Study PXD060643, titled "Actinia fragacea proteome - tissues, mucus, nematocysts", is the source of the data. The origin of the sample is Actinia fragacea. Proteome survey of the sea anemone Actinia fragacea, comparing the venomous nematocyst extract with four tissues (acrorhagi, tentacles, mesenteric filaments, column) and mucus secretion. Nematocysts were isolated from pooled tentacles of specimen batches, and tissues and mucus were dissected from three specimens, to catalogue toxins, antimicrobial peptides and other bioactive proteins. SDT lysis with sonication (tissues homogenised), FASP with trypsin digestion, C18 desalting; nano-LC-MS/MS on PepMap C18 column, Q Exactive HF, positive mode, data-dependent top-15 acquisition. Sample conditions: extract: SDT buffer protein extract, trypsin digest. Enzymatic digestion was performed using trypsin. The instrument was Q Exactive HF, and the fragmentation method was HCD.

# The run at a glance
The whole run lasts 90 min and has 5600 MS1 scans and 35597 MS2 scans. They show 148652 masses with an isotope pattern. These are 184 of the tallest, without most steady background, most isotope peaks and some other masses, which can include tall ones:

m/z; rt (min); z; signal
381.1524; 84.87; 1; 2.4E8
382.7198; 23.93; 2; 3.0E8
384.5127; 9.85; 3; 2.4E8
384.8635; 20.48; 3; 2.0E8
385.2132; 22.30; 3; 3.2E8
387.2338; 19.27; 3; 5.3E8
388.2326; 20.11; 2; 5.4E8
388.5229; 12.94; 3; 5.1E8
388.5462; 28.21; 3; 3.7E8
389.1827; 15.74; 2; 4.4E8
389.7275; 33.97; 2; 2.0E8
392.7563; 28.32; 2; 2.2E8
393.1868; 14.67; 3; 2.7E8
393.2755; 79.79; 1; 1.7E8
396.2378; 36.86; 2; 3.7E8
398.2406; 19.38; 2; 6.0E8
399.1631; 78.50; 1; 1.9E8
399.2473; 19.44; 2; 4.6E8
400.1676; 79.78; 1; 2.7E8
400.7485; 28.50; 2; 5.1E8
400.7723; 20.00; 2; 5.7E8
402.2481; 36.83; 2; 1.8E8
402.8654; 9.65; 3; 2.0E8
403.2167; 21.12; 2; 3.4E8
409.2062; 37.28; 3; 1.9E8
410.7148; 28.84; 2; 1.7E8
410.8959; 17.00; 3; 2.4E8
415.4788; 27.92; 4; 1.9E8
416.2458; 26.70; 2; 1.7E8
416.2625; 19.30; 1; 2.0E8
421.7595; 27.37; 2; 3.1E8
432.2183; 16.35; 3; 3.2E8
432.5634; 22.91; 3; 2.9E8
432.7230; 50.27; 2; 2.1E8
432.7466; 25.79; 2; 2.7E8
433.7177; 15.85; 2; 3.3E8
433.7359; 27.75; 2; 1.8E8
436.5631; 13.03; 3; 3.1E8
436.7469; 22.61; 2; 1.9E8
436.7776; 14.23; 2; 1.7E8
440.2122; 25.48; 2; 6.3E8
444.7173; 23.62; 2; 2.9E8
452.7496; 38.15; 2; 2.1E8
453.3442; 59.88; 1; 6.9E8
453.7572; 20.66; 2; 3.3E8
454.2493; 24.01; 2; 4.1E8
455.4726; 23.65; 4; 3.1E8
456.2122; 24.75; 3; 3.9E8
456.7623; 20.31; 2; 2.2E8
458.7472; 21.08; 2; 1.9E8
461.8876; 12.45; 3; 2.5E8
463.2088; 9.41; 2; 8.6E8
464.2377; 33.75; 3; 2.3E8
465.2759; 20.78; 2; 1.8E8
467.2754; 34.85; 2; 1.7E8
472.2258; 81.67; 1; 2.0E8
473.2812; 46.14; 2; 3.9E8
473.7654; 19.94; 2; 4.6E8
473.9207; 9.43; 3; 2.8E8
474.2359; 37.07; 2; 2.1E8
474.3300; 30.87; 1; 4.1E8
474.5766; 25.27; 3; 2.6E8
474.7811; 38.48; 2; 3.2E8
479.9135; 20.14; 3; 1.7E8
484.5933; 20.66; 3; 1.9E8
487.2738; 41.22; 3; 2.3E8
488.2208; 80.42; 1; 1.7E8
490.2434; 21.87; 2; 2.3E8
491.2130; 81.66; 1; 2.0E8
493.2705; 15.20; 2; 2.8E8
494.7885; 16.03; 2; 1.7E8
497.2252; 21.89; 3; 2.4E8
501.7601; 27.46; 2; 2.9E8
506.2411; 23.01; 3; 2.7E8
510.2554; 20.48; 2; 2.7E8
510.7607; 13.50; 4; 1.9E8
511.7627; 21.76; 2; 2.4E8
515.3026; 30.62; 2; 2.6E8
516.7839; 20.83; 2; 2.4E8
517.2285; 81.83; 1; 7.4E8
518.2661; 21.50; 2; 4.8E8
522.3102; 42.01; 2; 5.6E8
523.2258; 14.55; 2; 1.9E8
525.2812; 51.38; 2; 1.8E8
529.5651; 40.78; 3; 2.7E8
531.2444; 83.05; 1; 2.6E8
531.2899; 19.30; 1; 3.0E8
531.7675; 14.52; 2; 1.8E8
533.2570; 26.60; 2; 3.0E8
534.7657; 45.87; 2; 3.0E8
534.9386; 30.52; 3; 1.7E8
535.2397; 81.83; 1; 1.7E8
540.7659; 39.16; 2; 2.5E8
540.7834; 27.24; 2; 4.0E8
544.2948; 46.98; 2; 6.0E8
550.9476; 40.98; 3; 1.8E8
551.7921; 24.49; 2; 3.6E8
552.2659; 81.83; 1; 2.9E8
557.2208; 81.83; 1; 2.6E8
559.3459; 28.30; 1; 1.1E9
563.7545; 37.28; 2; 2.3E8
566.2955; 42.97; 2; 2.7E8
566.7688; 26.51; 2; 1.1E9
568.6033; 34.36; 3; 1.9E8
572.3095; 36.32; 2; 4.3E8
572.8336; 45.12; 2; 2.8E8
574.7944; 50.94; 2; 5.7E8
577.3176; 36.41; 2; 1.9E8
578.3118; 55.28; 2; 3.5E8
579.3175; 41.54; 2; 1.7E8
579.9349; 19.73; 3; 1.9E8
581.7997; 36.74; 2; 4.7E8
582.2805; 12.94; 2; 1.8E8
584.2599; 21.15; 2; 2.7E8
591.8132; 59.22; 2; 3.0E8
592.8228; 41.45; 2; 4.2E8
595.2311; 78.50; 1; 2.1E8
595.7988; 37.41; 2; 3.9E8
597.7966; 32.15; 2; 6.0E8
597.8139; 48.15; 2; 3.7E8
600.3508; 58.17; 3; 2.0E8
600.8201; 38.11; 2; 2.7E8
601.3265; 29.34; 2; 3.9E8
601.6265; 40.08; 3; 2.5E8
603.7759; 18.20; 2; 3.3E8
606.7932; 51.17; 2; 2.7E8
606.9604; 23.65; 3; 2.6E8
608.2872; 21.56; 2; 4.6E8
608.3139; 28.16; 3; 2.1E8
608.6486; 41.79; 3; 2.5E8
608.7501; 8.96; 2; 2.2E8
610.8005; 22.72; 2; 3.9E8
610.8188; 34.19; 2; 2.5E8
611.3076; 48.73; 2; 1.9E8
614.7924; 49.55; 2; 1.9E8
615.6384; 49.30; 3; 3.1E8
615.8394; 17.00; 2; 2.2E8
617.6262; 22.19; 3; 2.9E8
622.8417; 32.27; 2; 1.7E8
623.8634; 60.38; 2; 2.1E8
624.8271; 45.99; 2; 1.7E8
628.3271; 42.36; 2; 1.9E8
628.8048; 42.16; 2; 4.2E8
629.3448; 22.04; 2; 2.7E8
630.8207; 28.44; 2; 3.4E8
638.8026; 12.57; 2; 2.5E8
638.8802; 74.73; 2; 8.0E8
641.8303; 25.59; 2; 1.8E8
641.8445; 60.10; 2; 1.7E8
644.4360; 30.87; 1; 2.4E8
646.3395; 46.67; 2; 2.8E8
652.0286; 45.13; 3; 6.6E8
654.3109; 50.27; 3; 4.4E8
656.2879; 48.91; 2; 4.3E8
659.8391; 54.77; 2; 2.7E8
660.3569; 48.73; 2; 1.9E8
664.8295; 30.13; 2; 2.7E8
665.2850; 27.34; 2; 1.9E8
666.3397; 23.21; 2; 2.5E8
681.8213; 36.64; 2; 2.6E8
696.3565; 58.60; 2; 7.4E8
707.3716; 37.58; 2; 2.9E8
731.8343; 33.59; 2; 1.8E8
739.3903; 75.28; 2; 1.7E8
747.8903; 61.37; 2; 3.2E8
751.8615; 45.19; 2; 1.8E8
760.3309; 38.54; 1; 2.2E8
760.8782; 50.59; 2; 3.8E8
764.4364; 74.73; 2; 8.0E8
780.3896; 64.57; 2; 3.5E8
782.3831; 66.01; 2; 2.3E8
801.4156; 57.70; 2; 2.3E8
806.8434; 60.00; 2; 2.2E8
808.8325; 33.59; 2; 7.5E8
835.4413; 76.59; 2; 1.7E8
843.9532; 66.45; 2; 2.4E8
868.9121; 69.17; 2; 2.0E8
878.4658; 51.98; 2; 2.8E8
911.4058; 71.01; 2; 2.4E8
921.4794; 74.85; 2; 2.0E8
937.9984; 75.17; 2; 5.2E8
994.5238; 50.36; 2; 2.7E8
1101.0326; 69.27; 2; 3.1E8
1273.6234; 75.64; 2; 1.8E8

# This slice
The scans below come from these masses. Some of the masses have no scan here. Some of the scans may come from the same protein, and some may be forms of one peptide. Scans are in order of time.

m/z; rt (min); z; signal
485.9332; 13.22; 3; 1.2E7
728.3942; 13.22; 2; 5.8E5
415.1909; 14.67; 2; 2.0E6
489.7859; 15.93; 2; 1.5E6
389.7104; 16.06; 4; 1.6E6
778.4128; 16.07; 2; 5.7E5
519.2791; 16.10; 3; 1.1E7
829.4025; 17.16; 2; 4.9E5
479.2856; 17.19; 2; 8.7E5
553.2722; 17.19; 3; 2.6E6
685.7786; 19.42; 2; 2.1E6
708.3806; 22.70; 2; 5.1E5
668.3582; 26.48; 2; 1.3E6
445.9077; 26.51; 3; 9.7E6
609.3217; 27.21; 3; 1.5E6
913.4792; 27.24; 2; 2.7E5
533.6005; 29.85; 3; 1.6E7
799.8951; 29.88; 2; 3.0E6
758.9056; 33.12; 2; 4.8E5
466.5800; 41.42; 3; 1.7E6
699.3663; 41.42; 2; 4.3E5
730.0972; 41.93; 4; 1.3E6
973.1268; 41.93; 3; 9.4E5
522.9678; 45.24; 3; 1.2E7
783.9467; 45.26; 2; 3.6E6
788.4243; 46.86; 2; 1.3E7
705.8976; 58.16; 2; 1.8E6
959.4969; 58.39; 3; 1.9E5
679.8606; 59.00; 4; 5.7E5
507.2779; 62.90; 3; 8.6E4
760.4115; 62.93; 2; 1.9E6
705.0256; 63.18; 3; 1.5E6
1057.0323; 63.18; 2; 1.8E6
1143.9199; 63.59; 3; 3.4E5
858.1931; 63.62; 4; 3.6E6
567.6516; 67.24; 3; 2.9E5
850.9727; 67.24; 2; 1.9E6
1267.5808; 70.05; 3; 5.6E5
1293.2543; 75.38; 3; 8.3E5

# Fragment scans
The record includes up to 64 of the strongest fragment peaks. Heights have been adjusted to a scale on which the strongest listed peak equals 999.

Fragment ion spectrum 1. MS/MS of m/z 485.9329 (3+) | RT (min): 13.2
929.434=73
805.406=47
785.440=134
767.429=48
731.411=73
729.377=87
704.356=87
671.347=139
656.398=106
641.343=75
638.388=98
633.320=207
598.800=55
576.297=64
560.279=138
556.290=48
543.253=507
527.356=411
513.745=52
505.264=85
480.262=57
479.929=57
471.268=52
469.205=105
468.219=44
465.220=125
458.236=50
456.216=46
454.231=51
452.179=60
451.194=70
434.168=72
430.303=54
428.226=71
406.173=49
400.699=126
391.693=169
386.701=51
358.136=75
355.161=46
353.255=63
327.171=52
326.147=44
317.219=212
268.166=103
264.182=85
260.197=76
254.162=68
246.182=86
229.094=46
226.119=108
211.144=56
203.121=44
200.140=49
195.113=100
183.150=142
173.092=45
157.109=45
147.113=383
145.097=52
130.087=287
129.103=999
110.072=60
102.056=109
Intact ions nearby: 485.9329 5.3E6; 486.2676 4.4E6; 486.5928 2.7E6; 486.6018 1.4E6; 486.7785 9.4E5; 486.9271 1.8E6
Best candidate: RPSSDKEEPIGLK
Reliability: 99%
Next best: none close
Protein: Filamin-A-like (LOC116305872, A0A6P8IWE9, Actinia tenebrosa)
Marked peaks: [(147.113, "y1 +K"), (260.197, "y2 +L"), (317.219, "y3 +G"), (430.303, "y4 +I"), (527.356, "y5 +P"), (264.182, "y5^2+"), (656.398, "y6 +E"), (785.440, "y7 +E"), (254.162, "b2 +RP"), (428.226, "b4 +SS"), (543.253, "b5 +D"), (671.347, "b6 +K"), (400.699, "b7^2+ +E"), (929.434, "b8 +E"), (465.220, "b8^2+"), (513.745, "b9^2+ +P"), (598.800, "b11^2+ +IG"), (129.103, "y1-H2O"), (130.087, "y1-NH3"), (638.388, "y6-H2O"), (767.429, "y7-H2O"), (641.343, "y12-H2O^2+"), (327.171, "b6-H2O^2+"), (391.693, "b7-H2O^2+"), (456.216, "b8-H2O^2+"), (479.929, "parent-H2O^3+"), (480.262, "parent-NH3^3+"), (183.150, "int. PI-CO"), (211.144, "int. PI"), (268.166, "int. PIG"), (102.056, "imm E")]

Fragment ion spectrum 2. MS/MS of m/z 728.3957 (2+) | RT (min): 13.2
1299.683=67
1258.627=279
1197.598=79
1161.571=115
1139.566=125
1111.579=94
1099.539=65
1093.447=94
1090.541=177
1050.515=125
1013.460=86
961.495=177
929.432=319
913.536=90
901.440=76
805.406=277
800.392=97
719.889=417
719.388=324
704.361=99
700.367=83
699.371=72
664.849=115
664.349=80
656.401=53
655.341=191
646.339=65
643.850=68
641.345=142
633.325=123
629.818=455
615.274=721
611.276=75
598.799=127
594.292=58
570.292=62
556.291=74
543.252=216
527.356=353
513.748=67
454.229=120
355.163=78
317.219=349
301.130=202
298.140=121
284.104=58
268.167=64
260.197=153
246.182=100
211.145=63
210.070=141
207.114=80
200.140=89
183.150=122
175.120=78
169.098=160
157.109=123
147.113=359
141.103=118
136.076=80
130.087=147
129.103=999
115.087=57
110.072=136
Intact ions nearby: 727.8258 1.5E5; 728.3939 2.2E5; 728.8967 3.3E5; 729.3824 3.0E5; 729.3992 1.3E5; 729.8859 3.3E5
Same neutral mass as scan 1, in a different charge state and at about the same time. Recurring here: scan 1's b8, b9^2+, b11^2+, y1, y2, y3, y5 and y6.
Best candidate: RPSSDKEEPIGLK
Reliability: 99%
Next best: none close
Protein: Filamin-A-like (LOC116305872, A0A6P8IWE9, Actinia tenebrosa)
Marked peaks: [(147.113, "y1 +K"), (260.197, "y2 +L"), (317.219, "y3 +G"), (527.356, "y5 +PI"), (656.401, "y6 +E"), (913.536, "y8 +KE"), (1299.683, "y12"), (543.252, "b5"), (800.392, "b7 +KE"), (929.432, "b8 +E"), (513.748, "b9^2+ +P"), (1139.566, "b10 +I"), (570.292, "b10^2+"), (598.799, "b11^2+ +G"), (655.341, "b12^2+ +L"), (129.103, "y1-H2O"), (130.087, "y1-NH3"), (641.345, "y12-H2O^2+"), (646.339, "b12-H2O^2+"), (901.440, "a8"), (1111.579, "a10"), (719.388, "parent-H2O^2+"), (719.889, "parent-NH3^2+"), (268.167, "int. PIG")]

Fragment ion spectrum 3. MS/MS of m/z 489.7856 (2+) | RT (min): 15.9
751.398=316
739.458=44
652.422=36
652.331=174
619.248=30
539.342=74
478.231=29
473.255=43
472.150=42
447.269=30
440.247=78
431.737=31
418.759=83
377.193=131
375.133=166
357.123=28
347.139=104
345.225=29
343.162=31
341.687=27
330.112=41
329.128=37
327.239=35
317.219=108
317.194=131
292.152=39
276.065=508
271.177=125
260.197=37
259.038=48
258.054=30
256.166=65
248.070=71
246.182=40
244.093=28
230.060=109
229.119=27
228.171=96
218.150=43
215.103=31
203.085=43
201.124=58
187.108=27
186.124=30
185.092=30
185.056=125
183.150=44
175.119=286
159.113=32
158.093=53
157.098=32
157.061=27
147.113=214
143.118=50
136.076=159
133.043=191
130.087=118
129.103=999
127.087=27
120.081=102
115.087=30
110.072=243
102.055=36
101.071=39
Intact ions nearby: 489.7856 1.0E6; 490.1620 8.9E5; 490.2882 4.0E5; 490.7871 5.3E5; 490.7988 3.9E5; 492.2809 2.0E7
Best candidate: VKVYGDGLK
Reliability: 90%
Next best: none close
Protein: Filamin-A-like (LOC116305872, A0A6P8IWE9, Actinia tenebrosa)
Marked peaks: [(147.113, "y1 +K"), (260.197, "y2 +L"), (317.219, "y3 +G"), (652.331, "y6 +YGD"), (751.398, "y7 +V"), (440.247, "y8^2+ +K"), (228.171, "b2 +VK"), (327.239, "b3 +V"), (129.103, "y1-H2O"), (130.087, "y1-NH3"), (431.737, "y8-NH3^2+"), (343.162, "int. GDGL"), (136.076, "imm Y")]

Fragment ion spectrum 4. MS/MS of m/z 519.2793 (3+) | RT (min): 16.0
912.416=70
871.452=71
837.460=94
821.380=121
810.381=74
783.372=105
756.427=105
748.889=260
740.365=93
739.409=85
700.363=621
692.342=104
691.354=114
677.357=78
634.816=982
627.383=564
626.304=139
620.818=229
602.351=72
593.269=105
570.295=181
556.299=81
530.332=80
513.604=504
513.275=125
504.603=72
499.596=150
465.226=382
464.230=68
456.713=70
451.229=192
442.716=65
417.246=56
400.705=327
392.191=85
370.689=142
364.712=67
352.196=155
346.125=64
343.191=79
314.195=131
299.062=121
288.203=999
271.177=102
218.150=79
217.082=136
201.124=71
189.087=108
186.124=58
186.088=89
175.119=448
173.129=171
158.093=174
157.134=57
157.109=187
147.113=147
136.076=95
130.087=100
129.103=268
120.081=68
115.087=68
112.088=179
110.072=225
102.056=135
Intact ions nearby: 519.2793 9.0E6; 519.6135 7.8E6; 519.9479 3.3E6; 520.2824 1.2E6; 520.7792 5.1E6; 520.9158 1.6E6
Best candidate: RPSSTRDEPLELR
Reliability: 99%
Next best: none close
Protein: Filamin-A-like (LOC116305872, A0A6P8IWE9, Actinia tenebrosa)
Marked peaks: [(175.119, "y1 +R"), (288.203, "y2 +L"), (417.246, "y3 +E"), (530.332, "y4 +L"), (627.383, "y5 +P"), (314.195, "y5^2+"), (756.427, "y6 +E"), (871.452, "y7 +D"), (700.363, "y12^2+"), (343.191, "b6^2+"), (400.705, "b7^2+ +D"), (465.226, "b8^2+ +E"), (570.295, "b10^2+ +PL"), (634.816, "b11^2+ +E"), (691.354, "b12^2+ +L"), (157.109, "y1-H2O"), (158.093, "y1-NH3"), (271.177, "y2-NH3"), (783.372, "b7-NH3"), (392.191, "b7-NH3^2+"), (912.416, "b8-NH3"), (456.713, "b8-NH3^2+"), (626.304, "b11-NH3^2+"), (513.275, "parent-H2O^3+"), (513.604, "parent-NH3^3+"), (189.087, "int. ST"), (102.056, "imm E"), (112.088, "imm R-NH3")]

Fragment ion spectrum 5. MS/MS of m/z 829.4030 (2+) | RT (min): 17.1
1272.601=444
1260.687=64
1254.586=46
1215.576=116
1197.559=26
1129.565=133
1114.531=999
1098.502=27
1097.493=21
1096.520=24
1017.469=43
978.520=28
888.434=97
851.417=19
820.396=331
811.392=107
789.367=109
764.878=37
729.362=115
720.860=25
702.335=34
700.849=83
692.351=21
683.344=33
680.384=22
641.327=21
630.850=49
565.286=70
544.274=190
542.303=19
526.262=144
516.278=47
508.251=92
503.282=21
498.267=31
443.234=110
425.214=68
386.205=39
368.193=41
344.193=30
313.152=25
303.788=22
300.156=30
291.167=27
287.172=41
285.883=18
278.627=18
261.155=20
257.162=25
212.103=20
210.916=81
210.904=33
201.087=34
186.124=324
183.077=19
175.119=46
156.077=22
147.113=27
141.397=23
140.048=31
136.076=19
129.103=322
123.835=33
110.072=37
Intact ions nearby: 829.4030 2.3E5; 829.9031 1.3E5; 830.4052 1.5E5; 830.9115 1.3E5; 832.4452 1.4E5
Best candidate: EAGKGTPEVSC[+57.0215]VGPNR
Reliability: 99%
Next best: none close
Protein: Filamin-A-like (LOC116305872, A0A6P8IWE9, Actinia tenebrosa)
Marked peaks: [(175.119, "y1 +R"), (443.234, "y4 +GPN"), (542.303, "y5 +V"), (702.335, "y6 +C[+57.0215]"), (789.367, "y7 +S"), (888.434, "y8 +V"), (1017.469, "y9 +E"), (1114.531, "y10 +P"), (700.849, "y13^2+ +KGT"), (729.362, "y14^2+ +G"), (764.878, "y15^2+ +A"), (201.087, "b2 +EA"), (386.205, "b4 +GK"), (544.274, "b6 +GT"), (641.327, "b7 +P"), (1215.576, "b12"), (1272.601, "b13 +G"), (1096.520, "y10-H2O"), (1097.493, "y10-NH3"), (183.077, "b2-H2O"), (368.193, "b4-H2O"), (425.214, "b5-H2O"), (526.262, "b6-H2O"), (851.417, "b9-H2O"), (1098.502, "b11-H2O"), (1197.559, "b12-H2O"), (1254.586, "b13-H2O"), (516.278, "a6"), (820.396, "parent-H2O^2+"), (186.124, "int. GK"), (212.103, "int. PN"), (257.162, "int. AGK"), (287.172, "int. KGT"), (344.193, "int. GKGT")]

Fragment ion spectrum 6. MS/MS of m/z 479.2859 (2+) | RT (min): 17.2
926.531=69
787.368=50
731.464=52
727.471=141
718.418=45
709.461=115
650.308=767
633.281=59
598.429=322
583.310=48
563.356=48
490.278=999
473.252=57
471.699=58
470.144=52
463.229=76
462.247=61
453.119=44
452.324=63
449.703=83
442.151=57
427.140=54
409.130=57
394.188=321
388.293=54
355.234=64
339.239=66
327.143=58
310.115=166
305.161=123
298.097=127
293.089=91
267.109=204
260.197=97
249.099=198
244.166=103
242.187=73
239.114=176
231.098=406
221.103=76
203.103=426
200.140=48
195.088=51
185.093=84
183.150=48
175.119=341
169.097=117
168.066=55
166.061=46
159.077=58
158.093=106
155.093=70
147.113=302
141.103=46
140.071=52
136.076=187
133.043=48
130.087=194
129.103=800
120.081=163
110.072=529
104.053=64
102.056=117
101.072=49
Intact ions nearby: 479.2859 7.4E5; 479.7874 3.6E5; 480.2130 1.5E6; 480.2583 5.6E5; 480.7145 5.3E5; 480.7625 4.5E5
Best candidate: TEEPLKLK
Reliability: 99%
Next best: none close
Protein: Filamin-A-like (LOC116305872, A0A6P8IWE9, Actinia tenebrosa)
Marked peaks: [(147.113, "y1 +K"), (260.197, "y2 +L"), (388.293, "y3 +K"), (598.429, "y5 +PL"), (727.471, "y6 +E"), (231.098, "b2 +TE"), (129.103, "y1-H2O"), (130.087, "y1-NH3"), (242.187, "y2-H2O"), (709.461, "y6-H2O"), (355.234, "y6-H2O^2+"), (203.103, "a2"), (339.239, "int. PLK"), (452.324, "int. PLKL"), (102.056, "imm E")]

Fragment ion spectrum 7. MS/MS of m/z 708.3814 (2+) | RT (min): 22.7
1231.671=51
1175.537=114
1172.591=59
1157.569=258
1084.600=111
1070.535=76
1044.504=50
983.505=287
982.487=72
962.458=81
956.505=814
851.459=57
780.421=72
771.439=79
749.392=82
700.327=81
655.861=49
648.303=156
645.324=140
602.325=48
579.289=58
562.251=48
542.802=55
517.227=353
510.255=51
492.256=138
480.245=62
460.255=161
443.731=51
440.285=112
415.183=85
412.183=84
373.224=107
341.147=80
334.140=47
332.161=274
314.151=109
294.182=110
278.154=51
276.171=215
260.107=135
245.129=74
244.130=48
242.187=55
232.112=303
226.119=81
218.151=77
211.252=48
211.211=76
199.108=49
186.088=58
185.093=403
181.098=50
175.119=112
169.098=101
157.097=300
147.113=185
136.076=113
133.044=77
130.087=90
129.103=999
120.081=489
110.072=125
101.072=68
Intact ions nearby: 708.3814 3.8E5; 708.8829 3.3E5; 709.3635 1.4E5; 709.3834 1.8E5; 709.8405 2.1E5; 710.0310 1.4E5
Best candidate: SPFKPTIKPAGDAS
Reliability: 85%
Next best: none close
Protein: Filamin-A-like (LOC116305872, A0A6P8IWE9, Actinia tenebrosa)
Marked peaks: [(517.227, "y6"), (645.324, "y7 +K"), (956.505, "y10 +PTI"), (1084.600, "y11 +K"), (542.802, "y11^2+"), (1231.671, "y12 +F"), (185.093, "b2 +SP"), (332.161, "b3 +F"), (460.255, "b4 +K"), (771.439, "b7 +PTI"), (655.861, "b13^2+"), (314.151, "b3-H2O"), (157.097, "a2"), (226.119, "int. PAG"), (341.147, "int. PAGD"), (373.224, "int. PFK"), (412.183, "int. PAGDA"), (440.285, "int. KPTI"), (120.081, "imm F")]

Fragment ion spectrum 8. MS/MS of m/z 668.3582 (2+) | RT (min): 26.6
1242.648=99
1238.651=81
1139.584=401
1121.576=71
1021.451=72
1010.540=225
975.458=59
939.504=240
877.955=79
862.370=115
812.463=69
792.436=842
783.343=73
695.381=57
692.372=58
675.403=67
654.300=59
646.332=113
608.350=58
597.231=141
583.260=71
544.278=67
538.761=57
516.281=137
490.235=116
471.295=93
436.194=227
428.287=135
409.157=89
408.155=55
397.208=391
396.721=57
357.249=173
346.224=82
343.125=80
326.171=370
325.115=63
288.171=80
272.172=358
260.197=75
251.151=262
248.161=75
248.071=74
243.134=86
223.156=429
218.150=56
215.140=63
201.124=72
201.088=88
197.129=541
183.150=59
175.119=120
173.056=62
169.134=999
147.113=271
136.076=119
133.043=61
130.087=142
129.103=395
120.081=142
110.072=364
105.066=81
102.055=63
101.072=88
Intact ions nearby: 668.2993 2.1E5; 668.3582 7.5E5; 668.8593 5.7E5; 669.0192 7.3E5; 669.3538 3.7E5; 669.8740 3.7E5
Best candidate: PVEAFPSHNPIK
Reliability: 99%
Next best: none close
Protein: Filamin-A-like (LOC116305872, A0A6P8IWE9, Actinia tenebrosa)
Marked peaks: [(147.113, "y1 +K"), (260.197, "y2 +I"), (357.249, "y3 +P"), (471.295, "y4 +N"), (608.350, "y5 +H"), (695.381, "y6 +S"), (792.436, "y7 +P"), (396.721, "y7^2+"), (939.504, "y8 +F"), (1010.540, "y9 +A"), (1139.584, "y10 +E"), (1238.651, "y11 +V"), (197.129, "b2 +PV"), (326.171, "b3 +E"), (397.208, "b4 +A"), (544.278, "b5 +F"), (490.235, "b9^2+"), (538.761, "b10^2+ +P"), (129.103, "y1-H2O"), (130.087, "y1-NH3"), (1121.576, "y10-H2O"), (169.134, "a2"), (516.281, "a5"), (201.088, "int. EA"), (436.194, "int. PSHN"), (646.332, "int. PSHNPI"), (102.055, "imm E"), (110.072, "imm H"), (120.081, "imm F")]

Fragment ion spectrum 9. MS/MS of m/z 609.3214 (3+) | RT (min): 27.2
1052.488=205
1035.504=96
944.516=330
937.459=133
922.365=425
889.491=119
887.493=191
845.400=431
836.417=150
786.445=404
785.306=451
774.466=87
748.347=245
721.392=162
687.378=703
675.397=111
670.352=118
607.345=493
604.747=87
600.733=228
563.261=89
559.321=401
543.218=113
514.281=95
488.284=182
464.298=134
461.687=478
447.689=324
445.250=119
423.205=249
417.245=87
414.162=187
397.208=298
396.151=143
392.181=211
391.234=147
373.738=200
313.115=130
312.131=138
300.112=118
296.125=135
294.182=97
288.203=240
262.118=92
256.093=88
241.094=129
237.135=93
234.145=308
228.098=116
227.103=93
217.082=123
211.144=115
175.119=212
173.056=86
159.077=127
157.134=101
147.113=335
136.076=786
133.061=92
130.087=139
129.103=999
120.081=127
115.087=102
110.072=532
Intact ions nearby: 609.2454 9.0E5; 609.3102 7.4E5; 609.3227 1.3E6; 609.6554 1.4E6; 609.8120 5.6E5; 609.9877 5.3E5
Best candidate: VKVHGPGVDTDNPLYSK
Reliability: 99%
Next best: none close
Protein: Filamin-A-like (LOC116305872, A0A6P8IWE9, Actinia tenebrosa)
Marked peaks: [(147.113, "y1 +K"), (234.145, "y2 +S"), (397.208, "y3 +Y"), (607.345, "y5 +PL"), (721.392, "y6 +N"), (836.417, "y7 +D"), (937.459, "y8 +T"), (1052.488, "y9 +D"), (464.298, "b4"), (675.397, "b7 +GPG"), (774.466, "b8 +V"), (889.491, "b9 +D"), (445.250, "b9^2+"), (129.103, "y1-H2O"), (130.087, "y1-NH3"), (211.144, "b2-NH3"), (110.072, "imm H"), (136.076, "imm Y")]
Probable co-eluting peptide: DGTGTVQAAELR (2+, m/z 609.31): b2 173.056, y1 175.119, y2 288.203, y3 417.245, y4 488.284, y5 559.321, y6 687.378, y7 786.445, y8 887.493, y9 944.516

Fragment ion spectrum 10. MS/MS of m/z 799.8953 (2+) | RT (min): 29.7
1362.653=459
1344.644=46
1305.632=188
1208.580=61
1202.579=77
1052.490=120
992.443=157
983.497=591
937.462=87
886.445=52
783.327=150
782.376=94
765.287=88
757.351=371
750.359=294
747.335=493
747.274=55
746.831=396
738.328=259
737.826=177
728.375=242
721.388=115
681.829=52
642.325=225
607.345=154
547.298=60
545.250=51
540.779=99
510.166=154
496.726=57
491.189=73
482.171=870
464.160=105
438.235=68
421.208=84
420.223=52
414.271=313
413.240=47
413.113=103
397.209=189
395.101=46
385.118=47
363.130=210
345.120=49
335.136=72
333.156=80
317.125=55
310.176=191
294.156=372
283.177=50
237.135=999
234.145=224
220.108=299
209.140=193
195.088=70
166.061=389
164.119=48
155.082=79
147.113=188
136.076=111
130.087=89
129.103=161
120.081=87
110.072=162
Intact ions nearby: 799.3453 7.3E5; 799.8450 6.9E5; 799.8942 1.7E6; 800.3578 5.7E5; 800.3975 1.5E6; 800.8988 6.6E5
Against scan 9, this peptide measures about 227.17 Da lighter. Recurring here: that scan's y1, y2, y3, y5, y6, y8 and y9. Moved by the same mass: that scan's b4 to 237.135 (b2 here), b8 to 547.298 (b6 here).
Best candidate: VHGPGVDTDNPLYSK
Reliability: 99%
Next best: none close
Protein: Filamin-A-like (LOC116305872, A0A6P8IWE9, Actinia tenebrosa)
Marked peaks: [(147.113, "y1 +K"), (234.145, "y2 +S"), (397.209, "y3 +Y"), (607.345, "y5 +PL"), (721.388, "y6 +N"), (937.462, "y8 +TD"), (1052.490, "y9 +D"), (1208.580, "y11 +GV"), (1305.632, "y12 +P"), (1362.653, "y13 +G"), (681.829, "y13^2+"), (750.359, "y14^2+ +H"), (237.135, "b2 +VH"), (294.156, "b3 +G"), (547.298, "b6 +PGV"), (992.443, "b10"), (496.726, "b10^2+"), (545.250, "b11^2+ +P"), (1202.579, "b12 +L"), (129.103, "y1-H2O"), (130.087, "y1-NH3"), (1344.644, "y13-H2O"), (209.140, "a2"), (110.072, "imm H"), (136.076, "imm Y")]

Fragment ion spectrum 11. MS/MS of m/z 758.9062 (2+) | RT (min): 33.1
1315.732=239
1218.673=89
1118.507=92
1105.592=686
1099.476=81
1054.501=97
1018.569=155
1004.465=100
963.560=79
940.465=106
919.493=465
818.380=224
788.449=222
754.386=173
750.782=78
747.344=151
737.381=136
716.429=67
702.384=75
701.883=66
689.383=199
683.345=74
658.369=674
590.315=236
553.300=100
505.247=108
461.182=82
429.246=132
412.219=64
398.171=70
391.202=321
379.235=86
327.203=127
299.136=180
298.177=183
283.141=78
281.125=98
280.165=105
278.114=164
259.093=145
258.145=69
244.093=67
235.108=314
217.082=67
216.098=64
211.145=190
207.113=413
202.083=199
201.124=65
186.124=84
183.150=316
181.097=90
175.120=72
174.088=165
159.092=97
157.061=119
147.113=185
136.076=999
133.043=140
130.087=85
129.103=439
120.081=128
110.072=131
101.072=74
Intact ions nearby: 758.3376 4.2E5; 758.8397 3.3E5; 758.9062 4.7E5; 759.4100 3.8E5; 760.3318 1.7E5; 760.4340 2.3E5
Best candidate: NSPISVMVVGKEEK
Reliability: 99%
Next best: none close
Protein: Filamin-A-like (LOC116305872, A0A6P8IWE9, Actinia tenebrosa)
Marked peaks: [(147.113, "y1 +K"), (590.315, "y5"), (689.383, "y6 +V"), (788.449, "y7 +V"), (919.493, "y8 +M"), (1018.569, "y9 +V"), (1105.592, "y10 +S"), (553.300, "y10^2+"), (1218.673, "y11 +I"), (1315.732, "y12 +P"), (658.369, "y12^2+"), (701.883, "y13^2+ +S"), (202.083, "b2 +NS"), (299.136, "b3 +P"), (412.219, "b4 +I"), (129.103, "y1-H2O"), (130.087, "y1-NH3"), (258.145, "y2-H2O"), (281.125, "b3-H2O"), (174.088, "a2"), (280.165, "int. SPI-H2O"), (298.177, "int. SPI"), (702.384, "y13^2+ iso1")]

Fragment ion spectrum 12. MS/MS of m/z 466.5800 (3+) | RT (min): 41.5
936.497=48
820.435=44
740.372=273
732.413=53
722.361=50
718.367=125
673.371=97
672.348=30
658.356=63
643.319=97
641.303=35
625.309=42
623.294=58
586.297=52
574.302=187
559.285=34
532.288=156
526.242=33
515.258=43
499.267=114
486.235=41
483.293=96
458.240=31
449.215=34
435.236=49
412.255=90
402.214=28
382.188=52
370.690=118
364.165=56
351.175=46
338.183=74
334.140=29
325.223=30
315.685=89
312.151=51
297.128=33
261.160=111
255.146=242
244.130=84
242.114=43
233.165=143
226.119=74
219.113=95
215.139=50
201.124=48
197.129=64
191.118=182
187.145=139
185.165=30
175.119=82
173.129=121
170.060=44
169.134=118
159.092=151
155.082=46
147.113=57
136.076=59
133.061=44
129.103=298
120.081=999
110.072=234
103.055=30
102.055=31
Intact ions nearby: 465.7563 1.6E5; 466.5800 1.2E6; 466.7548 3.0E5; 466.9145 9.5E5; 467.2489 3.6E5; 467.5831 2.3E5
Best candidate: FADKPVPGSPFHV
Reliability: 99%
Next best: none close
Protein: Filamin-A-like (LOC116305872, A0A6P8IWE9, Actinia tenebrosa)
Marked peaks: [(255.146, "y2 +HV"), (402.214, "y3 +F"), (499.267, "y4 +P"), (586.297, "y5 +S"), (643.319, "y6 +G"), (740.372, "y7 +P"), (370.690, "y7^2+"), (936.497, "y9 +PV"), (219.113, "b2 +FA"), (334.140, "b3 +D"), (559.285, "b5 +KP"), (658.356, "b6 +V"), (625.309, "y6-H2O"), (722.361, "y7-H2O"), (191.118, "a2"), (155.082, "int. PG"), (169.134, "int. PV-CO"), (197.129, "int. PV"), (242.114, "int. PGS"), (244.130, "int. DK"), (325.223, "int. KPV"), (382.188, "int. PFH"), (486.235, "int. PGSPF"), (623.294, "int. PGSPFH"), (110.072, "imm H"), (120.081, "imm F")]

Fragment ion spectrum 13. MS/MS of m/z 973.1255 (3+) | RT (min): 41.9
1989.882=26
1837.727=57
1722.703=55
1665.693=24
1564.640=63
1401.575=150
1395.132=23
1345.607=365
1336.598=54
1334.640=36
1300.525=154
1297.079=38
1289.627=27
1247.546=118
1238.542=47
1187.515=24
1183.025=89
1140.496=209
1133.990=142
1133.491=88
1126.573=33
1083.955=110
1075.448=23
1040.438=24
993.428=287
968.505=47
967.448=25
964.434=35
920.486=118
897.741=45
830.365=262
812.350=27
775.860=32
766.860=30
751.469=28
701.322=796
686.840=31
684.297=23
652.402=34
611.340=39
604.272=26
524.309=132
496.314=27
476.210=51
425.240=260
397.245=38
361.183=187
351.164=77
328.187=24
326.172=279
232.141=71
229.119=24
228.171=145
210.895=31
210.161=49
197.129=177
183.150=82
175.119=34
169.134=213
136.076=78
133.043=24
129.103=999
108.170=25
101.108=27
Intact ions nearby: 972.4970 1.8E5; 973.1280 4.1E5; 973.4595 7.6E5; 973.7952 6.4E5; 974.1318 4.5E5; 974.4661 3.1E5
Best candidate: KVPVEVVSNKDGTYTC[+57.0215]FYEPQDEGR
Reliability: 99%
Next best: none close
Protein: Filamin-A-like (LOC116305872, A0A6P8IWE9, Actinia tenebrosa)
Marked peaks: [(175.119, "y1 +R"), (232.141, "y2 +G"), (361.183, "y3 +E"), (476.210, "y4 +D"), (604.272, "y5 +Q"), (701.322, "y6 +P"), (351.164, "y6^2+"), (830.365, "y7 +E"), (993.428, "y8 +Y"), (1140.496, "y9 +F"), (1300.525, "y10 +C[+57.0215]"), (1401.575, "y11 +T"), (1564.640, "y12 +Y"), (1665.693, "y13 +T"), (1722.703, "y14 +G"), (1837.727, "y15 +D"), (1040.438, "y17^2+ +NK"), (1083.955, "y18^2+ +S"), (1133.491, "y19^2+ +V"), (1183.025, "y20^2+ +V"), (1247.546, "y21^2+ +E"), (1297.079, "y22^2+ +V"), (1345.607, "y23^2+ +P"), (1395.132, "y24^2+ +V"), (228.171, "b2 +KV"), (652.402, "b6"), (751.469, "b7 +V"), (684.297, "y6-NH3"), (812.350, "y7-H2O"), (1075.448, "y18-NH3^2+"), (1238.542, "y21-H2O^2+"), (1336.598, "y23-H2O^2+"), (210.161, "b2-H2O"), (101.108, "a1"), (967.448, "parent-NH3^3+"), (169.134, "int. VP-CO"), (197.129, "int. VP"), (229.119, "int. VE"), (326.172, "int. PVE"), (328.187, "int. VEV"), (425.240, "int. VPVE"), (524.309, "int. PVEVV"), (611.340, "int. PVEVVS"), (133.043, "imm C(cam)"), (136.076, "imm Y"), (1133.990, "y19^2+ iso1")]

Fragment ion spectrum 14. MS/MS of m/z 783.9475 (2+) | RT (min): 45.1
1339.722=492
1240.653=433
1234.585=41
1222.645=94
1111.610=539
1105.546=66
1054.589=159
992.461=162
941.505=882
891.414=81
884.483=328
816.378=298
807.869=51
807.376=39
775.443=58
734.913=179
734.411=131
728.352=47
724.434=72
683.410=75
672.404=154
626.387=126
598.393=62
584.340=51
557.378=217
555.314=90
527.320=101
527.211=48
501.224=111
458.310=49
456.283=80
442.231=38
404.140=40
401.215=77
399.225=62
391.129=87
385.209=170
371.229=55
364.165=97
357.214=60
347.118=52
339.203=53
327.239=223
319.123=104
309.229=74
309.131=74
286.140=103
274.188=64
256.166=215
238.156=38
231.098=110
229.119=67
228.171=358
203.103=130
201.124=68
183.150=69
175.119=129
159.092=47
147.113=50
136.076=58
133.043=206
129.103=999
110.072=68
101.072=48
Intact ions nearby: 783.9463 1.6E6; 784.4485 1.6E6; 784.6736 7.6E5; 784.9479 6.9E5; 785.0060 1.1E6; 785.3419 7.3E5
Best candidate: VKVEGLGPDDVAIVR
Reliability: 99%
Next best: none close
Protein: Filamin-A-like (LOC116305872, A0A6P8IWE9, Actinia tenebrosa)
Marked peaks: [(175.119, "y1 +R"), (274.188, "y2 +V"), (458.310, "y4 +AI"), (557.378, "y5 +V"), (672.404, "y6 +D"), (884.483, "y8 +PD"), (941.505, "y9 +G"), (1054.589, "y10 +L"), (1111.610, "y11 +G"), (1240.653, "y12 +E"), (1339.722, "y13 +V"), (734.411, "y14^2+ +K"), (228.171, "b2 +VK"), (327.239, "b3 +V"), (456.283, "b4 +E"), (626.387, "b6 +GL"), (683.410, "b7 +G"), (1222.645, "y12-H2O"), (309.229, "b3-H2O"), (598.393, "a6"), (201.124, "int. VE-CO"), (229.119, "int. VE"), (286.140, "int. VEG"), (339.203, "int. KVE-H2O"), (357.214, "int. KVE"), (399.225, "int. VEGL"), (734.913, "y14^2+ iso1")]

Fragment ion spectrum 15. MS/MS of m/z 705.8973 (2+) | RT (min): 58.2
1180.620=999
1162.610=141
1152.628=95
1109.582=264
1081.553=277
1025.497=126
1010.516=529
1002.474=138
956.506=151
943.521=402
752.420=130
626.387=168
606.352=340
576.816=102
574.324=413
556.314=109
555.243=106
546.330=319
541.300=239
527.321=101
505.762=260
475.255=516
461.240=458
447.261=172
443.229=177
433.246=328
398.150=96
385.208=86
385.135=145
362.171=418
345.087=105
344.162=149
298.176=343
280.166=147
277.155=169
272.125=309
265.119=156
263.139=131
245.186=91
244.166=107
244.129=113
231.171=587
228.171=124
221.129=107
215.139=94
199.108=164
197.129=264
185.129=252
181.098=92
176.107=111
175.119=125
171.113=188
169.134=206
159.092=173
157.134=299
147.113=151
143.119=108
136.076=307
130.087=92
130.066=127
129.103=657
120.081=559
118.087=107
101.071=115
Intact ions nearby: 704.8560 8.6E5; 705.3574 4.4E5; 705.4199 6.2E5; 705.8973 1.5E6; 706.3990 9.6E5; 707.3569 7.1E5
Relative to scan 14, this peptide measures about 156.10 Da lighter. Shared peaks include scan 14's b2 and b6. Shifted by that mass: that scan's y2 to 118.087 (y1 here).
Best candidate: VKVEGLGPDDVAIV
Reliability: 90%
Next best: none close
Protein: Filamin-A-like (LOC116305872, A0A6P8IWE9, Actinia tenebrosa)
Marked peaks: [(118.087, "y1 +V"), (231.171, "y2 +I"), (228.171, "b2 +VK"), (626.387, "b6"), (1010.516, "b10"), (505.762, "b10^2+"), (1109.582, "b11 +V"), (1180.620, "b12 +A"), (1162.610, "b12-H2O"), (1152.628, "a12"), (385.135, "int. GPDD")]

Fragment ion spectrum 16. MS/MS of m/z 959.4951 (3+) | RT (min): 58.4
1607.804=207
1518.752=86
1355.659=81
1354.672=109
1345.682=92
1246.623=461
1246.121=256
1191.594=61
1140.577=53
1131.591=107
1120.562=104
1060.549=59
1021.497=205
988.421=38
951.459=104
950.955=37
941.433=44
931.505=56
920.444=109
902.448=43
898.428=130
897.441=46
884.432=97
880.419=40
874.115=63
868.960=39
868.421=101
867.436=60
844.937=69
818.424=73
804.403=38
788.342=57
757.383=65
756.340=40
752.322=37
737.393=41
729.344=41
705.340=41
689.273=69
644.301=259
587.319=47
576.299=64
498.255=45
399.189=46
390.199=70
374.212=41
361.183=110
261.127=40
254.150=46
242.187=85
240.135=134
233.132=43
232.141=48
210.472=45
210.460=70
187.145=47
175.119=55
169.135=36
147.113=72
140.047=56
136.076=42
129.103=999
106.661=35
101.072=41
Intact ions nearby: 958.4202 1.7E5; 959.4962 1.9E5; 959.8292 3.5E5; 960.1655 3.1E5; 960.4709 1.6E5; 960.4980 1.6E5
Best candidate: [+43.0058]-TIKPDSVVEEKPGVYAVTYLPADEGR
Reliability: 40%
Next best: none close
Protein: Filamin-A-like (LOC116305872, A0A6P8IWE9, Actinia tenebrosa), if the peptide is right
Marked peaks: [(175.119, "y1 +R"), (232.141, "y2 +G"), (361.183, "y3 +E"), (644.301, "y6 +PAD"), (757.383, "y7 +L"), (920.444, "y8 +Y"), (1021.497, "y9 +T"), (1120.562, "y10 +V"), (1191.594, "y11 +A"), (1354.672, "y12 +Y"), (1607.804, "y15 +PGV"), (804.403, "y15^2+"), (1246.121, "y23^2+"), (1060.549, "b19^2+"), (902.448, "y8-H2O"), (240.135, "b2-H2O"), (498.255, "b9-NH3^2+"), (254.150, "int. PGV"), (399.189, "int. PDSV"), (587.319, "int. PGVYAV"), (136.076, "imm Y"), (1246.623, "y23^2+ iso1")]

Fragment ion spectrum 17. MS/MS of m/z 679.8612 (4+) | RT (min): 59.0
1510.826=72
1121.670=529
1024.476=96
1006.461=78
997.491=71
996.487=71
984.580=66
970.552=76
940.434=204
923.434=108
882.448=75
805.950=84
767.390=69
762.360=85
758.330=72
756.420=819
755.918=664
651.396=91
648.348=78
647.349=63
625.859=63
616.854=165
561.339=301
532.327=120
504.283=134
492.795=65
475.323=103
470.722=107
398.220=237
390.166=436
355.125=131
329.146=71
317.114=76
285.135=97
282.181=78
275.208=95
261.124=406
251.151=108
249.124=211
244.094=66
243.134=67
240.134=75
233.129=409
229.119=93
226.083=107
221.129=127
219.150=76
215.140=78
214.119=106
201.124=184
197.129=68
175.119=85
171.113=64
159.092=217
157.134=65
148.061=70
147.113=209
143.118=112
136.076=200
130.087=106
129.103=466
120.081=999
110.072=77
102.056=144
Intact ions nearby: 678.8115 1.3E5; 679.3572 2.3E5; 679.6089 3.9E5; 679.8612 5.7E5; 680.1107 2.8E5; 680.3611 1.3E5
Best candidate: VNDDGSLGVTFVPYEPGEHLISIKK with an M+2 precursor
Reliability: 90%
Next best: none close
Protein: Filamin-A-like (LOC116305872, A0A6P8IWE9, Actinia tenebrosa)
Marked peaks: [(147.113, "y1 +K"), (275.208, "y2 +K"), (475.323, "y4 +SI"), (1121.670, "y10"), (561.339, "y10^2+"), (625.859, "y11^2+ +E"), (1510.826, "y13 +PY"), (755.918, "y13^2+"), (504.283, "y13^3+"), (214.119, "b2 +VN"), (329.146, "b3 +D"), (758.330, "b8"), (129.103, "y1-H2O"), (130.087, "y1-NH3"), (616.854, "y11-H2O^2+"), (940.434, "b10-H2O"), (390.166, "int. PYE"), (647.349, "int. PGEHLI"), (102.056, "imm E"), (110.072, "imm H"), (120.081, "imm F"), (136.076, "imm Y"), (648.348, "int. PGEHLI iso1"), (756.420, "y13^2+ iso1")]

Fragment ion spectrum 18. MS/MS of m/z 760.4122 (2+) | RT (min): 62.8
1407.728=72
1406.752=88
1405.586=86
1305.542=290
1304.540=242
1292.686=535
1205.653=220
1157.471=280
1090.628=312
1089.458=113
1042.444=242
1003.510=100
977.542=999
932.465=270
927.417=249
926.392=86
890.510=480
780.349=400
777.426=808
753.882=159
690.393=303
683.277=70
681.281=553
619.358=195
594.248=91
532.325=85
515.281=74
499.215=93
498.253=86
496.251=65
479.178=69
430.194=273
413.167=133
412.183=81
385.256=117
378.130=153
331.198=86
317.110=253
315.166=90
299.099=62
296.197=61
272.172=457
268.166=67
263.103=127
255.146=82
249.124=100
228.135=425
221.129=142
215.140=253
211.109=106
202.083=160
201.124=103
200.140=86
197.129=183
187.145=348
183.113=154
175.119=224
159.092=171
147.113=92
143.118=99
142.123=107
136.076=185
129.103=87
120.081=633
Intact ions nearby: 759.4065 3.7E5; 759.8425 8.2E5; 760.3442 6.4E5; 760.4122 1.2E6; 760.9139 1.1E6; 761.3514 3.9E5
Best candidate: INSDLSLSASFIPR
Reliability: 99%
Next best: none close
Protein: Filamin-A-like (LOC116305872, A0A6P8IWE9, Actinia tenebrosa)
Marked peaks: [(175.119, "y1 +R"), (272.172, "y2 +P"), (385.256, "y3 +I"), (532.325, "y4 +F"), (619.358, "y5 +S"), (690.393, "y6 +A"), (777.426, "y7 +S"), (890.510, "y8 +L"), (977.542, "y9 +S"), (1090.628, "y10 +L"), (1205.653, "y11 +D"), (1292.686, "y12 +S"), (228.135, "b2 +IN"), (315.166, "b3 +S"), (430.194, "b4 +D"), (255.146, "y2-NH3"), (211.109, "b2-NH3"), (412.183, "b4-H2O"), (413.167, "b4-NH3"), (200.140, "a2"), (183.113, "int. LS-H2O"), (201.124, "int. LS"), (202.083, "int. NS"), (299.099, "int. NSD-H2O"), (317.110, "int. NSD"), (120.081, "imm F")]
Probable co-eluting peptide: ITFDDFVSC[+57.0215]C[+57.0215]VR (2+, m/z 759.84): b2 215.140, y4 594.248, y5 681.281, y6 780.349, y7 927.417, y8 1042.444, y9 1157.471, y10 1304.540, y11 1405.586

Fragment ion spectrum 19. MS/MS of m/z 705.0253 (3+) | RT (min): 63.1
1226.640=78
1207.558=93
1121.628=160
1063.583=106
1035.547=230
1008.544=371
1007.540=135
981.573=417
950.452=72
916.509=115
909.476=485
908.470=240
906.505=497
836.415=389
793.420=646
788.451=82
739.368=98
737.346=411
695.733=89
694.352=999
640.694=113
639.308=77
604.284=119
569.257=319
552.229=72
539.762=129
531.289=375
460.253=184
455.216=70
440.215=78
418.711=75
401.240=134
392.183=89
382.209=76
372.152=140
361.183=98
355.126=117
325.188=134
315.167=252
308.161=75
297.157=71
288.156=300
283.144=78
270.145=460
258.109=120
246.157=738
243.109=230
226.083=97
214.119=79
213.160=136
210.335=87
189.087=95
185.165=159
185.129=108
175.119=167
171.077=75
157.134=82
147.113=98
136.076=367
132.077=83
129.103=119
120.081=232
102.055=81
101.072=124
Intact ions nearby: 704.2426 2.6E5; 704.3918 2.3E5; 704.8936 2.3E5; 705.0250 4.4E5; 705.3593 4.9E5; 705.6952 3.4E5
Best candidate: NPIDEPAVNQELVYAVDAR
Reliability: 99%
Next best: none close
Protein: Filamin-A-like (LOC116305872, A0A6P8IWE9, Actinia tenebrosa)
Marked peaks: [(175.119, "y1 +R"), (246.157, "y2 +A"), (361.183, "y3 +D"), (460.253, "y4 +V"), (531.289, "y5 +A"), (694.352, "y6 +Y"), (793.420, "y7 +V"), (906.505, "y8 +L"), (1035.547, "y9 +E"), (325.188, "b3 +NPI"), (440.215, "b4 +D"), (569.257, "b5 +E"), (737.346, "b7 +PA"), (836.415, "b8 +V"), (950.452, "b9 +N"), (1207.558, "b11 +QE"), (308.161, "b3-NH3"), (552.229, "b5-NH3"), (185.165, "int. LV-CO"), (213.160, "int. LV"), (214.119, "int. VN"), (243.109, "int. NQ"), (258.109, "int. QE"), (372.152, "int. NQE"), (382.209, "int. PAVN"), (455.216, "int. PIDE"), (639.308, "int. PAVNQE"), (101.072, "imm Q"), (102.055, "imm E"), (136.076, "imm Y")]

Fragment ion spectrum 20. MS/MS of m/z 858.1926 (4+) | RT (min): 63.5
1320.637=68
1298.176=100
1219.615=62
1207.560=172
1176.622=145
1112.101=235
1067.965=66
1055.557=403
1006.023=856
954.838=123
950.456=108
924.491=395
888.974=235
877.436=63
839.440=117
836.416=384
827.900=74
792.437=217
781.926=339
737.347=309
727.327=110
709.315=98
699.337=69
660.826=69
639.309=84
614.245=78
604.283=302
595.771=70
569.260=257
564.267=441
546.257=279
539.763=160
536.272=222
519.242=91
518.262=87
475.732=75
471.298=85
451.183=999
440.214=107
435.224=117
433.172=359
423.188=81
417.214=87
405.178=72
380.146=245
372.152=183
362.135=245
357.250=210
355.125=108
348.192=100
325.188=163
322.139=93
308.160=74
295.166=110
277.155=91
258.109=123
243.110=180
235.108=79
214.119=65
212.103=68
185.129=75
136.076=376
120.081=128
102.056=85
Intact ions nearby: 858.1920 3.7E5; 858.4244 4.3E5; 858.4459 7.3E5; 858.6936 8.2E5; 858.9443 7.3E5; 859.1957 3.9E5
Relative to scan 19, this peptide measures about 1316.69 Da heavier. The peaks in common include scan 19's b3, b4, b5, b7, b8, b9 and b11.
Best candidate: NPIDEPAVNQELVYAVDARPVEAFPSHNPIK
Reliability: 90%
Next best: PNIDEPAVNQELVYAVDARPVEAFPSHNPIK 10%
The order of two neighbouring residues is in doubt.
Protein: Filamin-A-like (LOC116305872, A0A6P8IWE9, Actinia tenebrosa)
Marked peaks for the leading candidate: [(357.250, "y3 +PIK"), (471.298, "y4 +N"), (348.192, "y6^2+ +SH"), (792.437, "y7 +P"), (781.926, "y14^2+"), (839.440, "y15^2+ +D"), (888.974, "y16^2+ +V"), (924.491, "y17^2+ +A"), (1006.023, "y18^2+ +Y"), (1055.557, "y19^2+ +V"), (1112.101, "y20^2+ +L"), (1176.622, "y21^2+ +E"), (212.103, "b2 +NP"), (325.188, "b3 +I"), (440.214, "b4 +D"), (569.260, "b5 +E"), (737.347, "b7 +PA"), (836.416, "b8 +V"), (950.456, "b9 +N"), (1207.560, "b11 +QE"), (1320.637, "b12 +L"), (308.160, "b3-NH3"), (423.188, "b4-NH3"), (214.119, "int. VN"), (235.108, "int. YA"), (243.110, "int. NQ"), (258.109, "int. QE"), (372.152, "int. NQE"), (639.309, "int. PAVNQE"), (102.056, "imm E"), (120.081, "imm F"), (136.076, "imm Y")]

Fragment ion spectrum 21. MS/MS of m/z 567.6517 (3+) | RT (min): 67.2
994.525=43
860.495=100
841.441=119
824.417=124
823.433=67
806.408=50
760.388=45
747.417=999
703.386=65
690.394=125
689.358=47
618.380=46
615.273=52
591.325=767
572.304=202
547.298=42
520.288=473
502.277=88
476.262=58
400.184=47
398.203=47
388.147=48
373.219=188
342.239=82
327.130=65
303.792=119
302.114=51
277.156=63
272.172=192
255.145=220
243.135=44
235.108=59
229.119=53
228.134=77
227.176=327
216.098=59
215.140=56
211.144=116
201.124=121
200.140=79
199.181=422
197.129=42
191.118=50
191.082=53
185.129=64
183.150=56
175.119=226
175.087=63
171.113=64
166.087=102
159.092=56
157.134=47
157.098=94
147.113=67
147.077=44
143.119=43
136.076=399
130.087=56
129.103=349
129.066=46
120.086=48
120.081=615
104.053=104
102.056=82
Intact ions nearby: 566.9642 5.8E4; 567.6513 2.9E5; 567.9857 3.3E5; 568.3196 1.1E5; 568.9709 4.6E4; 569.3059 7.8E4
Best candidate: LLLNGDNTLGVAFTPR
Reliability: 99%
Next best: none close
Protein: Filamin-A-like (LOC116305872, A0A6P8IWE9, Actinia tenebrosa)
Marked peaks: [(175.119, "y1 +R"), (272.172, "y2 +P"), (373.219, "y3 +T"), (520.288, "y4 +F"), (591.325, "y5 +A"), (690.394, "y6 +V"), (747.417, "y7 +G"), (860.495, "y8 +L"), (227.176, "b2 +LL"), (841.441, "b8"), (255.145, "y2-NH3"), (502.277, "y4-H2O"), (823.433, "b8-H2O"), (824.417, "b8-NH3"), (994.525, "b10-NH3"), (199.181, "a2"), (129.103, "int. GV-CO"), (143.119, "int. LG-CO"), (157.098, "int. GV"), (171.113, "int. LG"), (197.129, "int. TL-H2O"), (200.140, "int. LN-CO"), (215.140, "int. TL"), (216.098, "int. NT"), (228.134, "int. LN"), (388.147, "int. GDNT"), (400.184, "int. LNGD"), (120.081, "imm F")]

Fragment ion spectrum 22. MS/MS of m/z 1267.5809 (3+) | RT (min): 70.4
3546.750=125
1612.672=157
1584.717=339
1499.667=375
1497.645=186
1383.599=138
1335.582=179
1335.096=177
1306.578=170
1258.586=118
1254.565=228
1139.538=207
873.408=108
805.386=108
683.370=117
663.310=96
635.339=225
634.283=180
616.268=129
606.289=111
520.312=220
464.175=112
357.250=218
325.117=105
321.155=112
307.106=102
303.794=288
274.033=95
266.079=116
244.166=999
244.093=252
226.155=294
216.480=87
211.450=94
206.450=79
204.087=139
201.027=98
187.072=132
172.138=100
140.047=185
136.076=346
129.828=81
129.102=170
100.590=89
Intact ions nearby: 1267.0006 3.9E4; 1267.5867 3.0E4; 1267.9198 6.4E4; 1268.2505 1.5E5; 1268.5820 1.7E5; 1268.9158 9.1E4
Best candidate: DAGYGGLGLSIEGPSKAEINC[+57.0215]VDNEDGTC[+57.0215]SVDYLPK
Reliability: 90%
Next best: none close
Protein: Filamin-A-like (LOC116305872, A0A6P8IWE9, Actinia tenebrosa)
Marked peaks: [(244.166, "y2 +PK"), (357.250, "y3 +L"), (520.312, "y4 +Y"), (635.339, "y5 +D"), (1139.538, "y10"), (1254.565, "y11 +D"), (1383.599, "y12 +E"), (1497.645, "y13 +N"), (1612.672, "y14 +D"), (187.072, "b2 +DA"), (244.093, "b3 +G"), (464.175, "b5 +YG"), (634.283, "b7 +GL"), (129.102, "y1-H2O"), (226.155, "y2-H2O"), (616.268, "b7-H2O"), (873.408, "b10-H2O"), (606.289, "a7"), (136.076, "imm Y")]

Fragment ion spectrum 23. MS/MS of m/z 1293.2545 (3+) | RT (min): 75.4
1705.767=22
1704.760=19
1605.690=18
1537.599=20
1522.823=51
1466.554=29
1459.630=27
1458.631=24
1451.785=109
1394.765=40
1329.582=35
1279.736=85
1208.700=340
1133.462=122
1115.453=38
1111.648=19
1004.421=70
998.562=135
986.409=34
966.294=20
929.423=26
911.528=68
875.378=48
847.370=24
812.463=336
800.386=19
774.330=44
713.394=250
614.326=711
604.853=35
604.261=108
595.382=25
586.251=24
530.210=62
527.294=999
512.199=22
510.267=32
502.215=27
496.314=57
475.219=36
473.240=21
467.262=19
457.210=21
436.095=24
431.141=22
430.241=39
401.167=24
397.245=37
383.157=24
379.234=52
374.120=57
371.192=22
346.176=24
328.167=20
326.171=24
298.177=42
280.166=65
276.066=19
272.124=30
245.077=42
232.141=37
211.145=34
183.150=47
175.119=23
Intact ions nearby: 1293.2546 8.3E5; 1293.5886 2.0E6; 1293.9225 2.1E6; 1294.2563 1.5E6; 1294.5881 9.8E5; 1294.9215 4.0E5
Best candidate: GVDEEPFTEEPVEFVC[+57.0215]DC[+57.0215]SEAGDAPLSVVVSPPTGR
Reliability: 99%
Next best: none close
Protein: Filamin-A-like (LOC116305872, A0A6P8IWE9, Actinia tenebrosa)
Marked peaks: [(175.119, "y1 +R"), (232.141, "y2 +G"), (430.241, "y4 +PT"), (527.294, "y5 +P"), (614.326, "y6 +S"), (713.394, "y7 +V"), (812.463, "y8 +V"), (911.528, "y9 +V"), (998.562, "y10 +S"), (1111.648, "y11 +L"), (1208.700, "y12 +P"), (604.853, "y12^2+"), (1279.736, "y13 +A"), (1394.765, "y14 +D"), (1451.785, "y15 +G"), (1522.823, "y16 +A"), (272.124, "b3 +GVD"), (401.167, "b4 +E"), (530.210, "b5 +E"), (774.330, "b7 +PF"), (875.378, "b8 +T"), (1004.421, "b9 +E"), (1133.462, "b10 +E"), (1329.582, "b12 +PV"), (1458.631, "b13 +E"), (1605.690, "b14 +F"), (1704.760, "b15 +V"), (510.267, "y5-NH3"), (383.157, "b4-H2O"), (512.199, "b5-H2O"), (986.409, "b9-H2O"), (1115.453, "b10-H2O"), (502.215, "a5"), (183.150, "int. PL-CO"), (211.145, "int. PL"), (245.077, "int. DE"), (276.066, "int. C[+57.0215]D"), (280.166, "int. PLS-H2O"), (298.177, "int. PLS"), (326.171, "int. EPV"), (328.167, "int. PFT-H2O"), (346.176, "int. PFT"), (374.120, "int. DEE"), (397.245, "int. PLSV"), (436.095, "int. C[+57.0215]DC[+57.0215]"), (473.240, "int. PVEF"), (475.219, "int. EPFT"), (496.314, "int. PLSVV"), (595.382, "int. PLSVVV"), (604.261, "int. PFTEE"), (1459.630, "b13 iso1"), (1705.767, "b15 iso1")]

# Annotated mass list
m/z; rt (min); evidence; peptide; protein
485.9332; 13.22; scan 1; RPSSDKEEPIGLK; Filamin-A-like (A0A6P8IWE9)
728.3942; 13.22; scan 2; RPSSDKEEPIGLK; Filamin-A-like (A0A6P8IWE9)
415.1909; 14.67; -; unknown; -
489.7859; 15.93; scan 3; VKVYGDGLK; Filamin-A-like (A0A6P8IWE9)
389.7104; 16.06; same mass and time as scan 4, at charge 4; RPSSTRDEPLELR; Filamin-A-like (A0A6P8IWE9)
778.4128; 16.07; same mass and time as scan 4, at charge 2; RPSSTRDEPLELR; Filamin-A-like (A0A6P8IWE9)
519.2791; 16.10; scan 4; RPSSTRDEPLELR; Filamin-A-like (A0A6P8IWE9)
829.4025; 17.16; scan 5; EAGKGTPEVSC[+57.0215]VGPNR; Filamin-A-like (A0A6P8IWE9)
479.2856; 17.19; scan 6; TEEPLKLK; Filamin-A-like (A0A6P8IWE9)
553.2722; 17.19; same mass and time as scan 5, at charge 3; EAGKGTPEVSC[+57.0215]VGPNR; Filamin-A-like (A0A6P8IWE9)
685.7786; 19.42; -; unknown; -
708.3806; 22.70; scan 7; SPFKPTIKPAGDAS; Filamin-A-like (A0A6P8IWE9)
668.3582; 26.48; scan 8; PVEAFPSHNPIK; Filamin-A-like (A0A6P8IWE9)
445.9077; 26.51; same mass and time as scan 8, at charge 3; PVEAFPSHNPIK; Filamin-A-like (A0A6P8IWE9)
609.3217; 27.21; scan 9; VKVHGPGVDTDNPLYSK; Filamin-A-like (A0A6P8IWE9)
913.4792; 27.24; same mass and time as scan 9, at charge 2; VKVHGPGVDTDNPLYSK; Filamin-A-like (A0A6P8IWE9)
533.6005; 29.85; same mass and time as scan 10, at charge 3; VHGPGVDTDNPLYSK; Filamin-A-like (A0A6P8IWE9)
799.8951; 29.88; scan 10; VHGPGVDTDNPLYSK; Filamin-A-like (A0A6P8IWE9)
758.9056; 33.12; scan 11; NSPISVMVVGKEEK; Filamin-A-like (A0A6P8IWE9)
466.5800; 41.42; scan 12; FADKPVPGSPFHV; Filamin-A-like (A0A6P8IWE9)
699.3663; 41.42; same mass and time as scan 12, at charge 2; FADKPVPGSPFHV; Filamin-A-like (A0A6P8IWE9)
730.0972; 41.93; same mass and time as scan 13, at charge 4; KVPVEVVSNKDGTYTC[+57.0215]FYEPQDEGR; Filamin-A-like (A0A6P8IWE9)
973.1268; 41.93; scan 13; KVPVEVVSNKDGTYTC[+57.0215]FYEPQDEGR; Filamin-A-like (A0A6P8IWE9)
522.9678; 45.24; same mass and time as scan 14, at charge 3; VKVEGLGPDDVAIVR; Filamin-A-like (A0A6P8IWE9)
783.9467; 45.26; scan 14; VKVEGLGPDDVAIVR; Filamin-A-like (A0A6P8IWE9)
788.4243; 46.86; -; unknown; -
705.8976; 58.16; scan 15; VKVEGLGPDDVAIV; Filamin-A-like (A0A6P8IWE9)
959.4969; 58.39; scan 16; [+43.0058]-TIKPDSVVEEKPGVYAVTYLPADEGR (only a guess); Filamin-A-like (A0A6P8IWE9), if the peptide is right
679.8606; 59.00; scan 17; VNDDGSLGVTFVPYEPGEHLISIKK with an M+2 precursor; Filamin-A-like (A0A6P8IWE9)
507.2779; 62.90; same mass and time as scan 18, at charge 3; INSDLSLSASFIPR; Filamin-A-like (A0A6P8IWE9)
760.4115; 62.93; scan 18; INSDLSLSASFIPR; Filamin-A-like (A0A6P8IWE9)
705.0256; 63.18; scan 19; NPIDEPAVNQELVYAVDAR; Filamin-A-like (A0A6P8IWE9)
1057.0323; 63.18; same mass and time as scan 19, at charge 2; NPIDEPAVNQELVYAVDAR; Filamin-A-like (A0A6P8IWE9)
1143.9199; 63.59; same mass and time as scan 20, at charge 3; NPIDEPAVNQELVYAVDARPVEAFPSHNPIK; Filamin-A-like (A0A6P8IWE9)
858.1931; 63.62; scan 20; NPIDEPAVNQELVYAVDARPVEAFPSHNPIK; Filamin-A-like (A0A6P8IWE9)
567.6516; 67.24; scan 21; LLLNGDNTLGVAFTPR; Filamin-A-like (A0A6P8IWE9)
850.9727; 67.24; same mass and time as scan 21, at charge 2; LLLNGDNTLGVAFTPR; Filamin-A-like (A0A6P8IWE9)
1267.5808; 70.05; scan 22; DAGYGGLGLSIEGPSKAEINC[+57.0215]VDNEDGTC[+57.0215]SVDYLPK; Filamin-A-like (A0A6P8IWE9)
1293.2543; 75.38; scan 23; GVDEEPFTEEPVEFVC[+57.0215]DC[+57.0215]SEAGDAPLSVVVSPPTGR; Filamin-A-like (A0A6P8IWE9)

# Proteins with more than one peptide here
- Scans 1, 2, 3, 4, 5, 6, 7, 8, 9, 10, 11, 12, 13, 14, 15, 17, 18, 19, 20, 21, 22 and 23: 21 peptides of Filamin-A-like (LOC116305872, A0A6P8IWE9, Actinia tenebrosa). These scans cover residues 1229-1245, 1334-1369, 1409-1422, 1424-1438, 1449-1464, 1466-1490, 1497-1509, 1526-1556, 1744-1781, 1921-1947, 2020-2035, 2053-2066, 2193-2200, 2338-2346 and 2362-2397 of its 2923 residues. Scan 16 may belong here too.